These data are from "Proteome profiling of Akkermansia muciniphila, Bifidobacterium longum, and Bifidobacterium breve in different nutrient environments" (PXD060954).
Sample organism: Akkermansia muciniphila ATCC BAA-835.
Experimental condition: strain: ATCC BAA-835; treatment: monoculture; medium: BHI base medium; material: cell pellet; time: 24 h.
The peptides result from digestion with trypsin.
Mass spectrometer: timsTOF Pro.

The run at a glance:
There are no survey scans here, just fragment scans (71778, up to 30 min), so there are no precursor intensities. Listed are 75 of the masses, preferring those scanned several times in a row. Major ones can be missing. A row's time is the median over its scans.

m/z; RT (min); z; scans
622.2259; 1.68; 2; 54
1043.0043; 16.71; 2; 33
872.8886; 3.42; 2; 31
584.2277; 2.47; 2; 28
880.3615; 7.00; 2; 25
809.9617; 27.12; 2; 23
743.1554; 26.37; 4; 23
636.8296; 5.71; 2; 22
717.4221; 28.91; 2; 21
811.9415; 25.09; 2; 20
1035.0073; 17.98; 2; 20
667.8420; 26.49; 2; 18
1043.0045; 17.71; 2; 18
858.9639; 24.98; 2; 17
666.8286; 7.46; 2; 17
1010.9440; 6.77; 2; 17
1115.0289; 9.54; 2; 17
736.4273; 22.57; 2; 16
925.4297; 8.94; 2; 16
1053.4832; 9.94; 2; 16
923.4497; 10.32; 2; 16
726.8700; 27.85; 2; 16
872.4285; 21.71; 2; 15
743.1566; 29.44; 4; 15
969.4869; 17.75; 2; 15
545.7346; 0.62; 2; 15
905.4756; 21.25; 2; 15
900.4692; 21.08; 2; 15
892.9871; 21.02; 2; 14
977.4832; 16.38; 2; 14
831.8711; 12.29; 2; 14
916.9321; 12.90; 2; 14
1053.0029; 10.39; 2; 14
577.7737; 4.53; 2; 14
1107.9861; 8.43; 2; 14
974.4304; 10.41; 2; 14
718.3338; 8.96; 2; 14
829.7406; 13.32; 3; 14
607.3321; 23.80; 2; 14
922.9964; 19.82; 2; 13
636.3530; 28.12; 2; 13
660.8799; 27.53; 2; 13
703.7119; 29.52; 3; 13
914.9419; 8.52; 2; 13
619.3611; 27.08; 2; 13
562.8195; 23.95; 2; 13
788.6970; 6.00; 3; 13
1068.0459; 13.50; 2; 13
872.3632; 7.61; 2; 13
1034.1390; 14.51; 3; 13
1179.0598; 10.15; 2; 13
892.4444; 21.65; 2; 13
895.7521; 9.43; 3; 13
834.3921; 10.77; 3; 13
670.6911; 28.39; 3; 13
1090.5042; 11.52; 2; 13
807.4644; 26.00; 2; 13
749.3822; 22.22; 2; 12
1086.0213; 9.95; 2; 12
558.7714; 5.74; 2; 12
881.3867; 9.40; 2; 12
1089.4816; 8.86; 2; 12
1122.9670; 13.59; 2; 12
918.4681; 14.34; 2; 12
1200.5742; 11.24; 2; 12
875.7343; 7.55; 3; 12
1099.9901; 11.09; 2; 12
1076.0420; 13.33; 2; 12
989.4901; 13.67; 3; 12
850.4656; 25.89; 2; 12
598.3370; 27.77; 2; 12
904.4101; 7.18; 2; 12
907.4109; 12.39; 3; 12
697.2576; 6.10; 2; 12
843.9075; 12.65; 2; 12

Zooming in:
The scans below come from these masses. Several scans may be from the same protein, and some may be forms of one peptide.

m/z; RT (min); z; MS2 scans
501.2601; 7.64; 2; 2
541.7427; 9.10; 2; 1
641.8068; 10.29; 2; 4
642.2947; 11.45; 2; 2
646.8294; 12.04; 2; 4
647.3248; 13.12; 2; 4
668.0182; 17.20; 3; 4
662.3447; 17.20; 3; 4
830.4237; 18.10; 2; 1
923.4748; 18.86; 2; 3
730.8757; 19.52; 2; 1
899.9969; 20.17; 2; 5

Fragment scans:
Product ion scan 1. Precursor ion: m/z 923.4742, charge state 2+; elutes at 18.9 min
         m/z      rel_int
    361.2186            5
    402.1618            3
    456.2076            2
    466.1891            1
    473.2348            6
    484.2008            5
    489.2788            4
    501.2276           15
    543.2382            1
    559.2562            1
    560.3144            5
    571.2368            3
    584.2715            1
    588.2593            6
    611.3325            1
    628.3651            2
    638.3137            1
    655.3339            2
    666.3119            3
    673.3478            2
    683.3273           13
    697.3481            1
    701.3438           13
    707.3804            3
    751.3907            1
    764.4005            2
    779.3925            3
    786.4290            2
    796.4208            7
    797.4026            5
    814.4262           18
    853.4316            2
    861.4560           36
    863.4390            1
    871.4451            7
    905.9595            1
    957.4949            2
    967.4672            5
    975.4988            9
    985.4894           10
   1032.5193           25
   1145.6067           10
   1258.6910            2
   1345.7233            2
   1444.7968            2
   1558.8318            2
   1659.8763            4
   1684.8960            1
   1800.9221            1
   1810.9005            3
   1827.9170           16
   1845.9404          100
Assigned peaks:
- 361.2186: y3
- 489.2788: y4
- 560.3144: y5
- 707.3804: y6
- 764.4005: y7
- 861.4560: y8
- 975.4988: y9
- 1032.5193: y10
- 1145.6067: y11
- 1258.6910: y12
- 1345.7233: y13
- 1444.7968: y14
- 1558.8318: y15
- 1659.8763: y16
- 402.1618: b4
- 501.2276: b5
- 588.2593: b6
- 701.3438: b7
- 814.4262: b8
- 871.4451: b9
- 985.4894: b10
- 957.4949: y9-18
- 484.2008: b5-17
- 571.2368: b6-17
- 683.3273: b7-18
- 796.4208: b8-18
- 797.4026: b8-17
- 853.4316: b9-18
- 967.4672: b10-18
- 473.2348: a5
- 673.3478: a7
- 786.4290: a8
- 1845.9404: precursor
Proposed sequence: GETNVSLLGNPGFAQSVR
Probability: 99%
Protein: Outer membrane autotransporter barrel domain protein (Amuc_1283, B2URM3)

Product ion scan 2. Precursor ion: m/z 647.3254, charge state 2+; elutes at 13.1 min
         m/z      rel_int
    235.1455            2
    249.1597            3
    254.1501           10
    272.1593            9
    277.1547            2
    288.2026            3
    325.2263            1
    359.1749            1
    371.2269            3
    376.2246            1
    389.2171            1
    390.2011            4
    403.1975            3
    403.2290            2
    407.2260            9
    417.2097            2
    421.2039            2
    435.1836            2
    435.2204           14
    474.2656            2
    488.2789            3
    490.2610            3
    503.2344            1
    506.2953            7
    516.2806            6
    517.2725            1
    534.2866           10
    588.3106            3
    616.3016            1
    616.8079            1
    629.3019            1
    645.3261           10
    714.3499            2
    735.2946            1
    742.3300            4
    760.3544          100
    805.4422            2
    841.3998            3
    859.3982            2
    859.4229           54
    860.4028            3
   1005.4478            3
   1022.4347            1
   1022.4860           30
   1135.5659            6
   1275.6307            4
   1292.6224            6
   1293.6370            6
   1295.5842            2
Assigned peaks:
- 288.2026: y2
- 403.2290: y3
- 474.2656: y4
- 588.3106: y5
- 645.3261: y6
- 760.3544: y7
- 859.4229: y8
- 1022.4860: y9
- 1135.5659: y10
- 272.1593: b3
- 435.2204: b4
- 534.2866: b5
- 841.3998: y8-18
- 421.2039: y8-18(2+)
- 1005.4478: y9-17
- 503.2344: y9-17(2+)
- 254.1501: b3-18
- 417.2097: b4-18
- 516.2806: b5-18
- 407.2260: a4
- 506.2953: a5
- 1293.6370: precursor
- 249.1597: IY-28 internal
- 277.1547: IY internal
- 376.2246: IYV internal
- 435.1836: YVN[Deamidated]G internal
Proposed sequence: GTIYVN[Deamidated]GNADIR
Probability: 99%
Protein: Outer membrane autotransporter barrel domain protein (Amuc_1283, B2URM3)

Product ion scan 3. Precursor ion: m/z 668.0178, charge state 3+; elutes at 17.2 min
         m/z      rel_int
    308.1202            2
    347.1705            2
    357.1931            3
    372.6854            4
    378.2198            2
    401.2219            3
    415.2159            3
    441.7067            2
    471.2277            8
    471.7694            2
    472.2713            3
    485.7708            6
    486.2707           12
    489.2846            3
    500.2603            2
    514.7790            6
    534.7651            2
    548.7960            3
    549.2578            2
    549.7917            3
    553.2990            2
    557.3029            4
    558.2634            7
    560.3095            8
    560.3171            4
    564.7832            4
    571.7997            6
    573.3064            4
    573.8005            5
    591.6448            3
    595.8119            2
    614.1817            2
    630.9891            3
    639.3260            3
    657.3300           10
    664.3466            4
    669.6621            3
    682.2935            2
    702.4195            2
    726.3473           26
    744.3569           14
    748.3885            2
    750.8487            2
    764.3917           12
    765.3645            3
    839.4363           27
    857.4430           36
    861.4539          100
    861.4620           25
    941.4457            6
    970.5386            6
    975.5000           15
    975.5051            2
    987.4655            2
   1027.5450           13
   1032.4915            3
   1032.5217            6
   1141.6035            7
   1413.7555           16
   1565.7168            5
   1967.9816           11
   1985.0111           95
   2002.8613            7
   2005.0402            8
Compared with scan 1, the neutral mass is about 156.10 Da heavier. Shared peaks include scan 1's y4, y5, y7, y8, y9 and y10. Shifted by that mass: scan 1's b4 to 558.2634 (b5 here), b5 to 657.3300 (b6 here), b6 to 744.3569 (b7 here), b7 to 857.4430 (b8 here), b8 to 970.5386 (b9 here).
Assigned peaks:
- 489.2846: y4
- 560.3171: y5
- 764.3917: y7
- 861.4539: y8
- 975.5000: y9
- 1032.5217: y10
- 573.3064: y11(2+)
- 558.2634: b5
- 657.3300: b6
- 744.3569: b7
- 372.6854: b7(2+)
- 857.4430: b8
- 970.5386: b9
- 485.7708: b9(2+)
- 1027.5450: b10
- 1141.6035: b11
- 564.7832: y11-17(2+)
- 664.3466: y13-18(2+)
- 639.3260: b6-18
- 726.3473: b7-18
- 839.4363: b8-18
- 748.3885: b15-18(2+)
- 347.1705: FAQ internal
Proposed sequence: RGETNVSLLGNPGFAQSVR
Probability: 99%
Protein: Outer membrane autotransporter barrel domain protein (Amuc_1283, B2URM3)

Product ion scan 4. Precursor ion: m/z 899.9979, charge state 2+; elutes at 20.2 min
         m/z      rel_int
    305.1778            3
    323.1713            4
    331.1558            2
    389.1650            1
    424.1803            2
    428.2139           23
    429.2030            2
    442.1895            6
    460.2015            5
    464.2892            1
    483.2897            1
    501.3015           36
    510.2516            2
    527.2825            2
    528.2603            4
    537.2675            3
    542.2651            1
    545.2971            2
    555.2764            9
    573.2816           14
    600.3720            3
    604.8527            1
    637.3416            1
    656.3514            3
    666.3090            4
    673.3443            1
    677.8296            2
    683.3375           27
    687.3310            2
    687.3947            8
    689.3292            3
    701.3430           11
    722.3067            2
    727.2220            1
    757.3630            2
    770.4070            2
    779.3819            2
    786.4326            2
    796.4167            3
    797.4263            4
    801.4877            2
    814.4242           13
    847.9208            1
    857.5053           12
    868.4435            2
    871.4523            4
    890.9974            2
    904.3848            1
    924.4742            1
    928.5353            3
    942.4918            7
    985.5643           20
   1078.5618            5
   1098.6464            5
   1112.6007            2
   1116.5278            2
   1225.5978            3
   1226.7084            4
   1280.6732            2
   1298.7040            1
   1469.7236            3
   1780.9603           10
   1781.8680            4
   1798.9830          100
Assigned peaks:
- 305.1778: y3
- 501.3015: y5
- 600.3720: y6
- 687.3947: y7
- 857.5053: y9
- 928.5353: y10
- 985.5643: y11
- 1098.6464: y12
- 1226.7084: y13
- 389.1650: b4
- 460.2015: b5
- 573.2816: b6
- 701.3430: b7
- 814.4242: b8
- 871.4523: b9
- 942.4918: b10
- 1112.6007: b12
- 1298.7040: b14
- 483.2897: y5-18
- 604.8527: y13-18(2+)
- 442.1895: b5-18
- 555.2764: b6-18
- 683.3375: b7-18
- 796.4167: b8-18
- 924.4742: b10-18
- 1280.6732: b14-18
- 673.3443: a7
- 786.4326: a8
- 890.9974: precursor-18(2+)
- 1798.9830: precursor
Proposed sequence: EGTTALQLGAGLSVPVGTK
Probability: 99%
Protein: Outer membrane autotransporter barrel domain protein (Amuc_1283, B2URM3)

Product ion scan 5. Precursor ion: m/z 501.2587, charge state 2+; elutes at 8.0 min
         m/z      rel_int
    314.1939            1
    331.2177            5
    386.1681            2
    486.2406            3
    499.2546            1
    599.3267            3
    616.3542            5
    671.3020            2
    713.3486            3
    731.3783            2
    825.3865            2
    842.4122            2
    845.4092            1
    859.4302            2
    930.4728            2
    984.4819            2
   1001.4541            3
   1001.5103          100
Assigned peaks:
- 331.2177: y2
- 616.3542: y5
- 731.3783: y6
- 859.4302: y7
- 930.4728: y8
- 386.1681: b4
- 499.2546: b5
- 671.3020: b7
- 314.1939: y2-17
- 486.2406: y4-17
- 599.3267: y5-17
- 842.4122: y7-17
- 1001.5103: precursor
Proposed sequence: AAQDLGDRR
Probability: 99%
Protein: Outer membrane autotransporter barrel domain protein (Amuc_1283, B2URM3)

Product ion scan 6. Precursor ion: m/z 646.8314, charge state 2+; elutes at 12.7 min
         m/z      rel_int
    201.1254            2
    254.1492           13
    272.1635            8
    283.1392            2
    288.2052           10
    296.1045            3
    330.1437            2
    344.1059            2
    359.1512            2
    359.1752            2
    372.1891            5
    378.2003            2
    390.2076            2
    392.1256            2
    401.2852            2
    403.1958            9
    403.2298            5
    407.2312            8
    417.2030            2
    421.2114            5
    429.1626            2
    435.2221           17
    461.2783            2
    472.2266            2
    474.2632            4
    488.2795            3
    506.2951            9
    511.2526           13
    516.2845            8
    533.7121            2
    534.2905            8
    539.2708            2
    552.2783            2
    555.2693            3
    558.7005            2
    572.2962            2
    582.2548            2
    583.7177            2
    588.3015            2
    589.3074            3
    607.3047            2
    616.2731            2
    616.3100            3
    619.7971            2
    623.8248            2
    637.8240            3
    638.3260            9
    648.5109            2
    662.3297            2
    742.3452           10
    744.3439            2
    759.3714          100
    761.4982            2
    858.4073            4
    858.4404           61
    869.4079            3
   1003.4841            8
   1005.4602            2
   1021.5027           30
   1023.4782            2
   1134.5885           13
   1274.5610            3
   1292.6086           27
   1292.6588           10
Against scan 2, this peptide measures about 0.99 Da lighter. Recurring here: that scan's b3, b4, b5, y2, y3, y4 and y5. Moved by the same mass: scan 2's y7 to 759.3714, y8 to 858.4404, y9 to 1021.5027, y10 to 1134.5885.
Assigned peaks:
- 288.2052: y2
- 403.2298: y3
- 474.2632: y4
- 588.3015: y5
- 759.3714: y7
- 858.4404: y8
- 1021.5027: y9
- 511.2526: y9(2+)
- 1134.5885: y10
- 272.1635: b3
- 435.2221: b4
- 534.2905: b5
- 1005.4602: b10
- 742.3452: y7-17
- 421.2114: y8-17(2+)
- 1003.4841: y9-18
- 254.1492: b3-18
- 516.2845: b5-18
- 506.2951: a5
- 637.8240: precursor-18(2+)
- 638.3260: precursor-17(2+)
- 1292.6588: precursor
- 378.2003: TIY internal
Proposed sequence: GTIYVNGNADIR
Probability: 99%
Protein: Outer membrane autotransporter barrel domain protein (Amuc_1283, B2URM3)

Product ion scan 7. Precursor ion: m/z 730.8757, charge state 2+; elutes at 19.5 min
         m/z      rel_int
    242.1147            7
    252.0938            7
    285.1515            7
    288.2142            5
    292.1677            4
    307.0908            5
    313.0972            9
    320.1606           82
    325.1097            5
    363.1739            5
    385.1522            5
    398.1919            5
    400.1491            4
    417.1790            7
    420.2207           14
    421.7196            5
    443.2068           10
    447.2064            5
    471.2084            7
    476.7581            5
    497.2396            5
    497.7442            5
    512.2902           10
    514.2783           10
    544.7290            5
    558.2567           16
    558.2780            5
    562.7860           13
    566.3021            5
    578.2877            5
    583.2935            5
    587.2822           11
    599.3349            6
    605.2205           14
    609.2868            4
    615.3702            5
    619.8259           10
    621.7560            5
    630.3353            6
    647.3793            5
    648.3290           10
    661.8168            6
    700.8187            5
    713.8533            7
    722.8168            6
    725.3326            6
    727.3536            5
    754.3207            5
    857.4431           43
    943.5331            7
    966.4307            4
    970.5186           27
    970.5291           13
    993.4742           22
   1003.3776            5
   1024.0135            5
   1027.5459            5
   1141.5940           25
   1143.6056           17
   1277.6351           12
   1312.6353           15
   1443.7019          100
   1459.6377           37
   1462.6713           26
Compared with scan 3, the neutral mass is about 541.29 Da lighter. Recurring here: that scan's b5, b8, b9, b10 and b11. Shifted by that mass: scan 3's y8 to 320.1606 (y3 here).
Assigned peaks:
- 320.1606: y3
- 558.2567: b5
- 857.4431: b8
- 970.5291: b9
- 1027.5459: b10
- 514.2783: b10(2+)
- 1141.5940: b11
- 619.8259: b12(2+)
- 648.3290: b13(2+)
- 417.1790: y4-17
- 587.2822: y6-17
- 420.2207: b8-18(2+)
- 476.7581: b9-18(2+)
- 562.7860: b11-17(2+)
Proposed sequence: RGETNVSLLGNPGF
Probability: 99%
Protein: Outer membrane autotransporter barrel domain protein (Amuc_1283, B2URM3)

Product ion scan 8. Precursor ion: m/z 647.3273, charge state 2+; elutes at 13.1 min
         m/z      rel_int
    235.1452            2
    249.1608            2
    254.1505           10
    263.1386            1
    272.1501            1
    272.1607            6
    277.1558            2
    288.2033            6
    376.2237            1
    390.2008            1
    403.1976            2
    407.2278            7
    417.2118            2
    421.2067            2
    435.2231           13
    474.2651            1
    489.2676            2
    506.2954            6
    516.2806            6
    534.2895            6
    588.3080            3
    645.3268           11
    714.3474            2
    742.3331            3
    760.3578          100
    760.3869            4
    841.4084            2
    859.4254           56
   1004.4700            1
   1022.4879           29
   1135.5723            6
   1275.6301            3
Same precursor as scan 2 and at about the same time. Recurring here: that scan's y2, y4, y5, y6, y7, y8, y9 and y10.
Assigned peaks:
- 288.2033: y2
- 474.2651: y4
- 588.3080: y5
- 645.3268: y6
- 760.3578: y7
- 859.4254: y8
- 1022.4879: y9
- 1135.5723: y10
- 272.1607: b3
- 435.2231: b4
- 534.2895: b5
- 841.4084: y8-18
- 421.2067: y8-18(2+)
- 1004.4700: y9-18
- 254.1505: b3-18
- 417.2118: b4-18
- 516.2806: b5-18
- 407.2278: a4
- 506.2954: a5
- 235.1452: YV-28 internal
- 249.1608: IY-28 internal
- 263.1386: YV internal
- 277.1558: IY internal
- 376.2237: IYV internal
Proposed sequence: GTIYVN[Deamidated]GNADIR
Probability: 99%
Protein: Outer membrane autotransporter barrel domain protein (Amuc_1283, B2URM3)

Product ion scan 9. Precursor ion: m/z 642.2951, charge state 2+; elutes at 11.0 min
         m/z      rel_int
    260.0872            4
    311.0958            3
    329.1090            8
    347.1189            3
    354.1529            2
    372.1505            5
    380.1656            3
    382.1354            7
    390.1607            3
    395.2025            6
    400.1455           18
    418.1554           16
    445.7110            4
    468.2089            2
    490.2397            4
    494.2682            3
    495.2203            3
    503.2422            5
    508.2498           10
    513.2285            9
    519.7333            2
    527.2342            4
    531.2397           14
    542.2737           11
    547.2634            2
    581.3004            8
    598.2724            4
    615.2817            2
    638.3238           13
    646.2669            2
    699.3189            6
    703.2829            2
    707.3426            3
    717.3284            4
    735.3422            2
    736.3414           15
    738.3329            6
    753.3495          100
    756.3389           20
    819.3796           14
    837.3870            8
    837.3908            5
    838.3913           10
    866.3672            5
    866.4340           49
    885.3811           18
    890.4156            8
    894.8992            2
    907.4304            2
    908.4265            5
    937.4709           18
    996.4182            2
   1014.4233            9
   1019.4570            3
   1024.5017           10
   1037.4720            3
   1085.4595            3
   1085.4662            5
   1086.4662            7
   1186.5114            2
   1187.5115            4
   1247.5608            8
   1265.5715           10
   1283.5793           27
Assigned peaks:
- 395.2025: y3
- 494.2682: y4
- 581.3004: y5
- 638.3238: y6
- 753.3495: y7
- 866.4340: y8
- 937.4709: y9
- 1024.5017: y10
- 260.0872: b3
- 347.1189: b4
- 418.1554: b5
- 531.2397: b6
- 646.2669: b7
- 703.2829: b8
- 735.3422: y7-18
- 547.2634: y11-18(2+)
- 329.1090: b4-18
- 400.1455: b5-18
- 513.2285: b6-18
- 390.1607: a5
- 503.2422: a6
- 1283.5793: precursor
Proposed sequence: DGSSALN[Deamidated]GSVGYR
Probability: 99%
Protein: Outer membrane autotransporter barrel domain protein (Amuc_1283, B2URM3)

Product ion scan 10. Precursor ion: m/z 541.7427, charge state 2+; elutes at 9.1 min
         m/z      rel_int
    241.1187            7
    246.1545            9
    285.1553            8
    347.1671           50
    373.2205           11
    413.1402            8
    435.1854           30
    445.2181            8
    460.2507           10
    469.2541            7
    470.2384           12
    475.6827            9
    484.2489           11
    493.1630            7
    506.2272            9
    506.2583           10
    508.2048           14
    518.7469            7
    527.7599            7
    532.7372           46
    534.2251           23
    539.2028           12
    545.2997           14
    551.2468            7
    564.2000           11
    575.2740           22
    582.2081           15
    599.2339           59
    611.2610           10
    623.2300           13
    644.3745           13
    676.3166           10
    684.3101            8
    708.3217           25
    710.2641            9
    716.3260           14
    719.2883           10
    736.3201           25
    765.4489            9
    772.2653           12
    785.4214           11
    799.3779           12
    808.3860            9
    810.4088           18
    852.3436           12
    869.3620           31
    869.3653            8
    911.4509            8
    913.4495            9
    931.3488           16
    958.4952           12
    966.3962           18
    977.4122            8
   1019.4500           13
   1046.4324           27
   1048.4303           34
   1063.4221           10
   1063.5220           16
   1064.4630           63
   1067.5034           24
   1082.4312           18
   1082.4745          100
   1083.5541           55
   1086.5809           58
Assigned peaks:
- 347.1671: y3
- 460.2507: y4
- 599.2339: y5
- 869.3653: y8
- 435.1854: y8(2+)
- 285.1553: b3
- 484.2489: b5
- 623.2300: b6
- 736.3201: b7
- 582.2081: y5-17
- 710.2641: y6-17
- 852.3436: y8-17
- 966.3962: y9-17
- 719.2883: b7-17
- 708.3217: a7
- 532.7372: precursor-18(2+)
- 1082.4745: precursor
Proposed sequence: VNAAQDLGDR plus an aluminium ion in place of three protons (+23.958 Da), site not determined
Probability: 90%
Protein: Outer membrane autotransporter barrel domain protein (Amuc_1283, B2URM3)

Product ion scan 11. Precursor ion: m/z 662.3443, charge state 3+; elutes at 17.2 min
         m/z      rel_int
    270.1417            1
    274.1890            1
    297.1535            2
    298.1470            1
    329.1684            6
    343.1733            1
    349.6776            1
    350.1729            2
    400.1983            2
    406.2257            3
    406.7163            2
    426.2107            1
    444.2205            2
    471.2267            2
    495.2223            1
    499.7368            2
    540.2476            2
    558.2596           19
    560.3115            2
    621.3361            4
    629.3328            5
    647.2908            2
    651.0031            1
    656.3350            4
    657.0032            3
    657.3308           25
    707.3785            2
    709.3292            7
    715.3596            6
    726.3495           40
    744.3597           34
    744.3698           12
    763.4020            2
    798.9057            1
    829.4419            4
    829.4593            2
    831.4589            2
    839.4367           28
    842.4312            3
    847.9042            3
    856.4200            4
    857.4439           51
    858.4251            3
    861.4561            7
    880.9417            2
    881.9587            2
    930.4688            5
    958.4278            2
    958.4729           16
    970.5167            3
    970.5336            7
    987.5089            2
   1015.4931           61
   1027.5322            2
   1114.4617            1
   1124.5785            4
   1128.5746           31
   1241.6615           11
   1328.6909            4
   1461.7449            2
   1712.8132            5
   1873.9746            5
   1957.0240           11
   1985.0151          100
Against scan 3, the neutral mass is about 17.02 Da lighter. Shared peaks include scan 3's b5, b6, b7, b8, b9, y5 and y8. Moved by the same mass: scan 3's b11 to 1124.5785, y9 to 958.4729, y10 to 1015.4931.
Assigned peaks:
- 274.1890: y2
- 560.3115: y5
- 707.3785: y6
- 861.4561: y8
- 958.4729: y9
- 1015.4931: y10
- 1128.5746: y11
- 1241.6615: y12
- 621.3361: y12(2+)
- 1328.6909: y13
- 343.1733: b3
- 444.2205: b4
- 558.2596: b5
- 657.3308: b6
- 329.1684: b6(2+)
- 744.3597: b7
- 857.4439: b8
- 970.5336: b9
- 1124.5785: b11
- 856.4200: b17(2+)
- 471.2267: y9-17(2+)
- 499.7368: y10-17(2+)
- 426.2107: b4-18
- 540.2476: b5-18
- 726.3495: b7-18
- 839.4367: b8-18
- 847.9042: b17-17(2+)
- 629.3328: a6
- 656.3350: precursor-18(3+)
- 1985.0151: precursor
Proposed sequence: RGETNVSLLGN[Ammonia-loss]PGFAQSVR
Probability: 75%
Protein: Outer membrane autotransporter barrel domain protein (Amuc_1283, B2URM3), if the peptide is right

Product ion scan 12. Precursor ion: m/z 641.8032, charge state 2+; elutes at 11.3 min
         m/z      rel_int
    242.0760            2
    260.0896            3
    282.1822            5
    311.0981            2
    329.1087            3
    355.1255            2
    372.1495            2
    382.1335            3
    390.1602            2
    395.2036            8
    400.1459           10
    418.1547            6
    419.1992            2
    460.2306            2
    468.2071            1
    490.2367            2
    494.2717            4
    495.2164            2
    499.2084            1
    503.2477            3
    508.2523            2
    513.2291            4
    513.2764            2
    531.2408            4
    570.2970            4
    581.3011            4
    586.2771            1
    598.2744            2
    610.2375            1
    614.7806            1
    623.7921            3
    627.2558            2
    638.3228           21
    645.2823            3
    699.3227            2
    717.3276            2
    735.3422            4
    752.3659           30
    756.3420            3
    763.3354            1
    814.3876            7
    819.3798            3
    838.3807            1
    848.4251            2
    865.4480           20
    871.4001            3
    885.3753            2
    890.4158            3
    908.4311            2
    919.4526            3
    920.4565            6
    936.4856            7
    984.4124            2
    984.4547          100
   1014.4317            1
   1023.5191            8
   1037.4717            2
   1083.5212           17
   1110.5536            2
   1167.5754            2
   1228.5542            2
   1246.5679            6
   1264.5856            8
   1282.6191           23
Compared with scan 9, this peptide measures about 0.98 Da lighter. Shared peaks include scan 9's b3, b5, b6, y3, y4, y5 and y6. Moved by the same mass: that scan's b7 to 645.2823, y7 to 752.3659, y8 to 865.4480, y9 to 936.4856, y10 to 1023.5191.
Assigned peaks:
- 395.2036: y3
- 494.2717: y4
- 581.3011: y5
- 638.3228: y6
- 752.3659: y7
- 865.4480: y8
- 936.4856: y9
- 1023.5191: y10
- 1110.5536: y11
- 1167.5754: y12
- 260.0896: b3
- 418.1547: b5
- 531.2408: b6
- 645.2823: b7
- 735.3422: y7-17
- 848.4251: y8-17
- 919.4526: y9-17
- 460.2306: y9-17(2+)
- 242.0760: b3-18
- 329.1087: b4-18
- 400.1459: b5-18
- 513.2291: b6-18
- 390.1602: a5
- 503.2477: a6
Proposed sequence: DGSSALNGSVGYR
Probability: 99%
Protein: Outer membrane autotransporter barrel domain protein (Amuc_1283, B2URM3)
Probable second peptide in the scan: HPVSSPMTAEEGTAFHHS (3+), giving b5 508.2523, y5 598.2744, y6 699.3227, y7 756.3420, b9 908.4311, y9 1014.4317, b10 1037.4717

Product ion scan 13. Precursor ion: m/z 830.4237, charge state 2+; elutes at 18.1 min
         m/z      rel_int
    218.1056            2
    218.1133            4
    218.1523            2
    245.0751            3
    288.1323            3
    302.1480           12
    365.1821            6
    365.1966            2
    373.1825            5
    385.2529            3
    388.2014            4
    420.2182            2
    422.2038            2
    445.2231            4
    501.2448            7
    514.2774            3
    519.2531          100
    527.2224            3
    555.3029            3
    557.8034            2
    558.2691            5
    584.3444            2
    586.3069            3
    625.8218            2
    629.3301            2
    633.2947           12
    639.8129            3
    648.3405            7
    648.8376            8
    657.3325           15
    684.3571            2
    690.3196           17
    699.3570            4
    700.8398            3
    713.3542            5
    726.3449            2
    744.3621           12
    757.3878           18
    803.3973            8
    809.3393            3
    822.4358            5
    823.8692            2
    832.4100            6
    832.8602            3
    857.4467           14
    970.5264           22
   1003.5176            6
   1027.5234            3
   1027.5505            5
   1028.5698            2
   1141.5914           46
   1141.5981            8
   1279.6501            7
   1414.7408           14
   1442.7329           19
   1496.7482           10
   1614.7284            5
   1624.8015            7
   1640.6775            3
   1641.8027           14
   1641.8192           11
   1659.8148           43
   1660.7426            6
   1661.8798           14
Relative to scan 7, this peptide measures about 199.10 Da heavier. Shared peaks include scan 7's b5, b8, b9, b10, b10(2+), b11 and b13(2+). Moved by the same mass: that scan's y3 to 519.2531 (y5 here).
Assigned peaks:
- 218.1133: y2
- 365.1821: y3
- 422.2038: y4
- 519.2531: y5
- 633.2947: y6
- 690.3196: y7
- 803.3973: y8
- 1003.5176: y10
- 558.2691: b5
- 657.3325: b6
- 744.3621: b7
- 857.4467: b8
- 970.5264: b9
- 1027.5505: b10
- 514.2774: b10(2+)
- 1141.5981: b11
- 648.3405: b13(2+)
- 1442.7329: b14
- 757.3878: b15(2+)
- 726.3449: b7-18
- 420.2182: b8-18(2+)
- 639.8129: b13-17(2+)
- 713.3542: b14-17(2+)
- 1496.7482: b15-17
- 1414.7408: a14
- 302.1480: PGF internal
- 648.8376: b13(2+) isotope
Proposed sequence: RGETNVSLLGNPGFAQ
Probability: 99%
Protein: Outer membrane autotransporter barrel domain protein (Amuc_1283, B2URM3)

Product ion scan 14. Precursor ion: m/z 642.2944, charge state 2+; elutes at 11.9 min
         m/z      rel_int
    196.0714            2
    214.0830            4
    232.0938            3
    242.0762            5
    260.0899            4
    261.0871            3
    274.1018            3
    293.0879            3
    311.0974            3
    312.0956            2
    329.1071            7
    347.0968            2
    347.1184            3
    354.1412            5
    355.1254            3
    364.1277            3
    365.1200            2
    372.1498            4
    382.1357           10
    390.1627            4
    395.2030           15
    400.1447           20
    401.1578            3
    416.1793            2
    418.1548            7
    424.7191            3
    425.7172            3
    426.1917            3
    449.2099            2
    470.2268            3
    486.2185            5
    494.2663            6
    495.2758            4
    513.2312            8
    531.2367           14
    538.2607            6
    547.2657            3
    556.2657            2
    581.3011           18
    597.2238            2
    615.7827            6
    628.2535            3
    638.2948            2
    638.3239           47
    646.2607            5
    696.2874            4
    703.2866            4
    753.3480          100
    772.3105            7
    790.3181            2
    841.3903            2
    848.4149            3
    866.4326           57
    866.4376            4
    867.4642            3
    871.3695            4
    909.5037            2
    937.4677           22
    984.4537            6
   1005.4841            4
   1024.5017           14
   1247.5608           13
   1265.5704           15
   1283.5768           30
Same precursor as scan 9. The peaks in common include scan 9's y3, y4, y5, y6, y7, y8, y9 and y10.
Assigned peaks:
- 395.2030: y3
- 494.2663: y4
- 581.3011: y5
- 638.3239: y6
- 753.3480: y7
- 866.4376: y8
- 937.4677: y9
- 1024.5017: y10
- 556.2657: y11(2+)
- 260.0899: b3
- 347.1184: b4
- 418.1548: b5
- 531.2367: b6
- 646.2607: b7
- 703.2866: b8
- 790.3181: b9
- 848.4149: y8-18
- 424.7191: y8-18(2+)
- 547.2657: y11-18(2+)
- 242.0762: b3-18
- 329.1071: b4-18
- 400.1447: b5-18
- 513.2312: b6-18
- 628.2535: b7-18
- 772.3105: b9-18
- 871.3695: b10-18
- 232.0938: a3
- 390.1627: a5
- 1283.5768: precursor
Proposed sequence: DGSSALN[Deamidated]GSVGYR
Probability: 99%
Protein: Outer membrane autotransporter barrel domain protein (Amuc_1283, B2URM3)

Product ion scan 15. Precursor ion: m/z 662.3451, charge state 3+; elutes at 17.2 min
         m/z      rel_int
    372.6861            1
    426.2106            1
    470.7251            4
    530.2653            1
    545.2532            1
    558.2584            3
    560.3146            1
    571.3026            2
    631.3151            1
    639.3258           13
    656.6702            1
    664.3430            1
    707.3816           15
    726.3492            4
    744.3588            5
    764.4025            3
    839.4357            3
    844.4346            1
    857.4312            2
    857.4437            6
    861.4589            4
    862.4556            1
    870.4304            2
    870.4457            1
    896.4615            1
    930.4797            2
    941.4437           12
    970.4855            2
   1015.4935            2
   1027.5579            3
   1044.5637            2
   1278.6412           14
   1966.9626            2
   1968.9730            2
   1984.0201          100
Relative to scan 3, the neutral mass is about 17.02 Da lighter. Shared peaks include that scan's b5, b7, b7(2+), b8, b10, y5, y7 and y8. Moved by the same mass: that scan's y10 to 1015.4935.
Assigned peaks:
- 560.3146: y5
- 707.3816: y6
- 764.4025: y7
- 861.4589: y8
- 1015.4935: y10
- 558.2584: b5
- 744.3588: b7
- 372.6861: b7(2+)
- 857.4437: b8
- 1027.5579: b10
- 1278.6412: b13
- 844.4346: y8-17
- 941.4437: y9-17
- 426.2106: b4-18
- 639.3258: b6-18
- 726.3492: b7-18
- 839.4357: b8-18
- 631.3151: b13-17(2+)
- 530.2653: a5
- 656.6702: precursor-17(3+)
- 862.4556: y8 isotope
Proposed sequence: RGETNVSLLGN[Ammonia-loss]PGFAQSVR
Probability: 75%
Protein: Outer membrane autotransporter barrel domain protein (Amuc_1283, B2URM3), if the peptide is right

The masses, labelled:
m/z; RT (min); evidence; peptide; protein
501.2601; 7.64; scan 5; AAQDLGDRR; Outer membrane autotransporter barrel domain protein (B2URM3)
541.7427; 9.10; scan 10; VNAAQDLGDR plus an aluminium ion in place of three protons (+23.958 Da), site not determined; Outer membrane autotransporter barrel domain protein (B2URM3)
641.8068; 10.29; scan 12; DGSSALNGSVGYR; Outer membrane autotransporter barrel domain protein (B2URM3)
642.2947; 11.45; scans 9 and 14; DGSSALN[Deamidated]GSVGYR; Outer membrane autotransporter barrel domain protein (B2URM3)
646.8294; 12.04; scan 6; GTIYVNGNADIR; Outer membrane autotransporter barrel domain protein (B2URM3)
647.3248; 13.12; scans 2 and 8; GTIYVN[Deamidated]GNADIR; Outer membrane autotransporter barrel domain protein (B2URM3)
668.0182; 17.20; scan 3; RGETNVSLLGNPGFAQSVR; Outer membrane autotransporter barrel domain protein (B2URM3)
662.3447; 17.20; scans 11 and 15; RGETNVSLLGN[Ammonia-loss]PGFAQSVR (uncertain); Outer membrane autotransporter barrel domain protein (B2URM3), if the peptide is right
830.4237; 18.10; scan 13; RGETNVSLLGNPGFAQ; Outer membrane autotransporter barrel domain protein (B2URM3)
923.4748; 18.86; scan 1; GETNVSLLGNPGFAQSVR; Outer membrane autotransporter barrel domain protein (B2URM3)
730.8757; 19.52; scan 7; RGETNVSLLGNPGF; Outer membrane autotransporter barrel domain protein (B2URM3)
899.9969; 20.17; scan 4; EGTTALQLGAGLSVPVGTK; Outer membrane autotransporter barrel domain protein (B2URM3)

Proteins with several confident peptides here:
- Scans 1, 2, 3, 4, 5, 6, 7, 8, 9, 10, 12, 13 and 14: 9 peptides of Outer membrane autotransporter barrel domain protein (Amuc_1283, B2URM3). These scans cover residues 2937-2965 and 2969-3012 of its 3015 residues. Scans 11 and 15 may belong here too.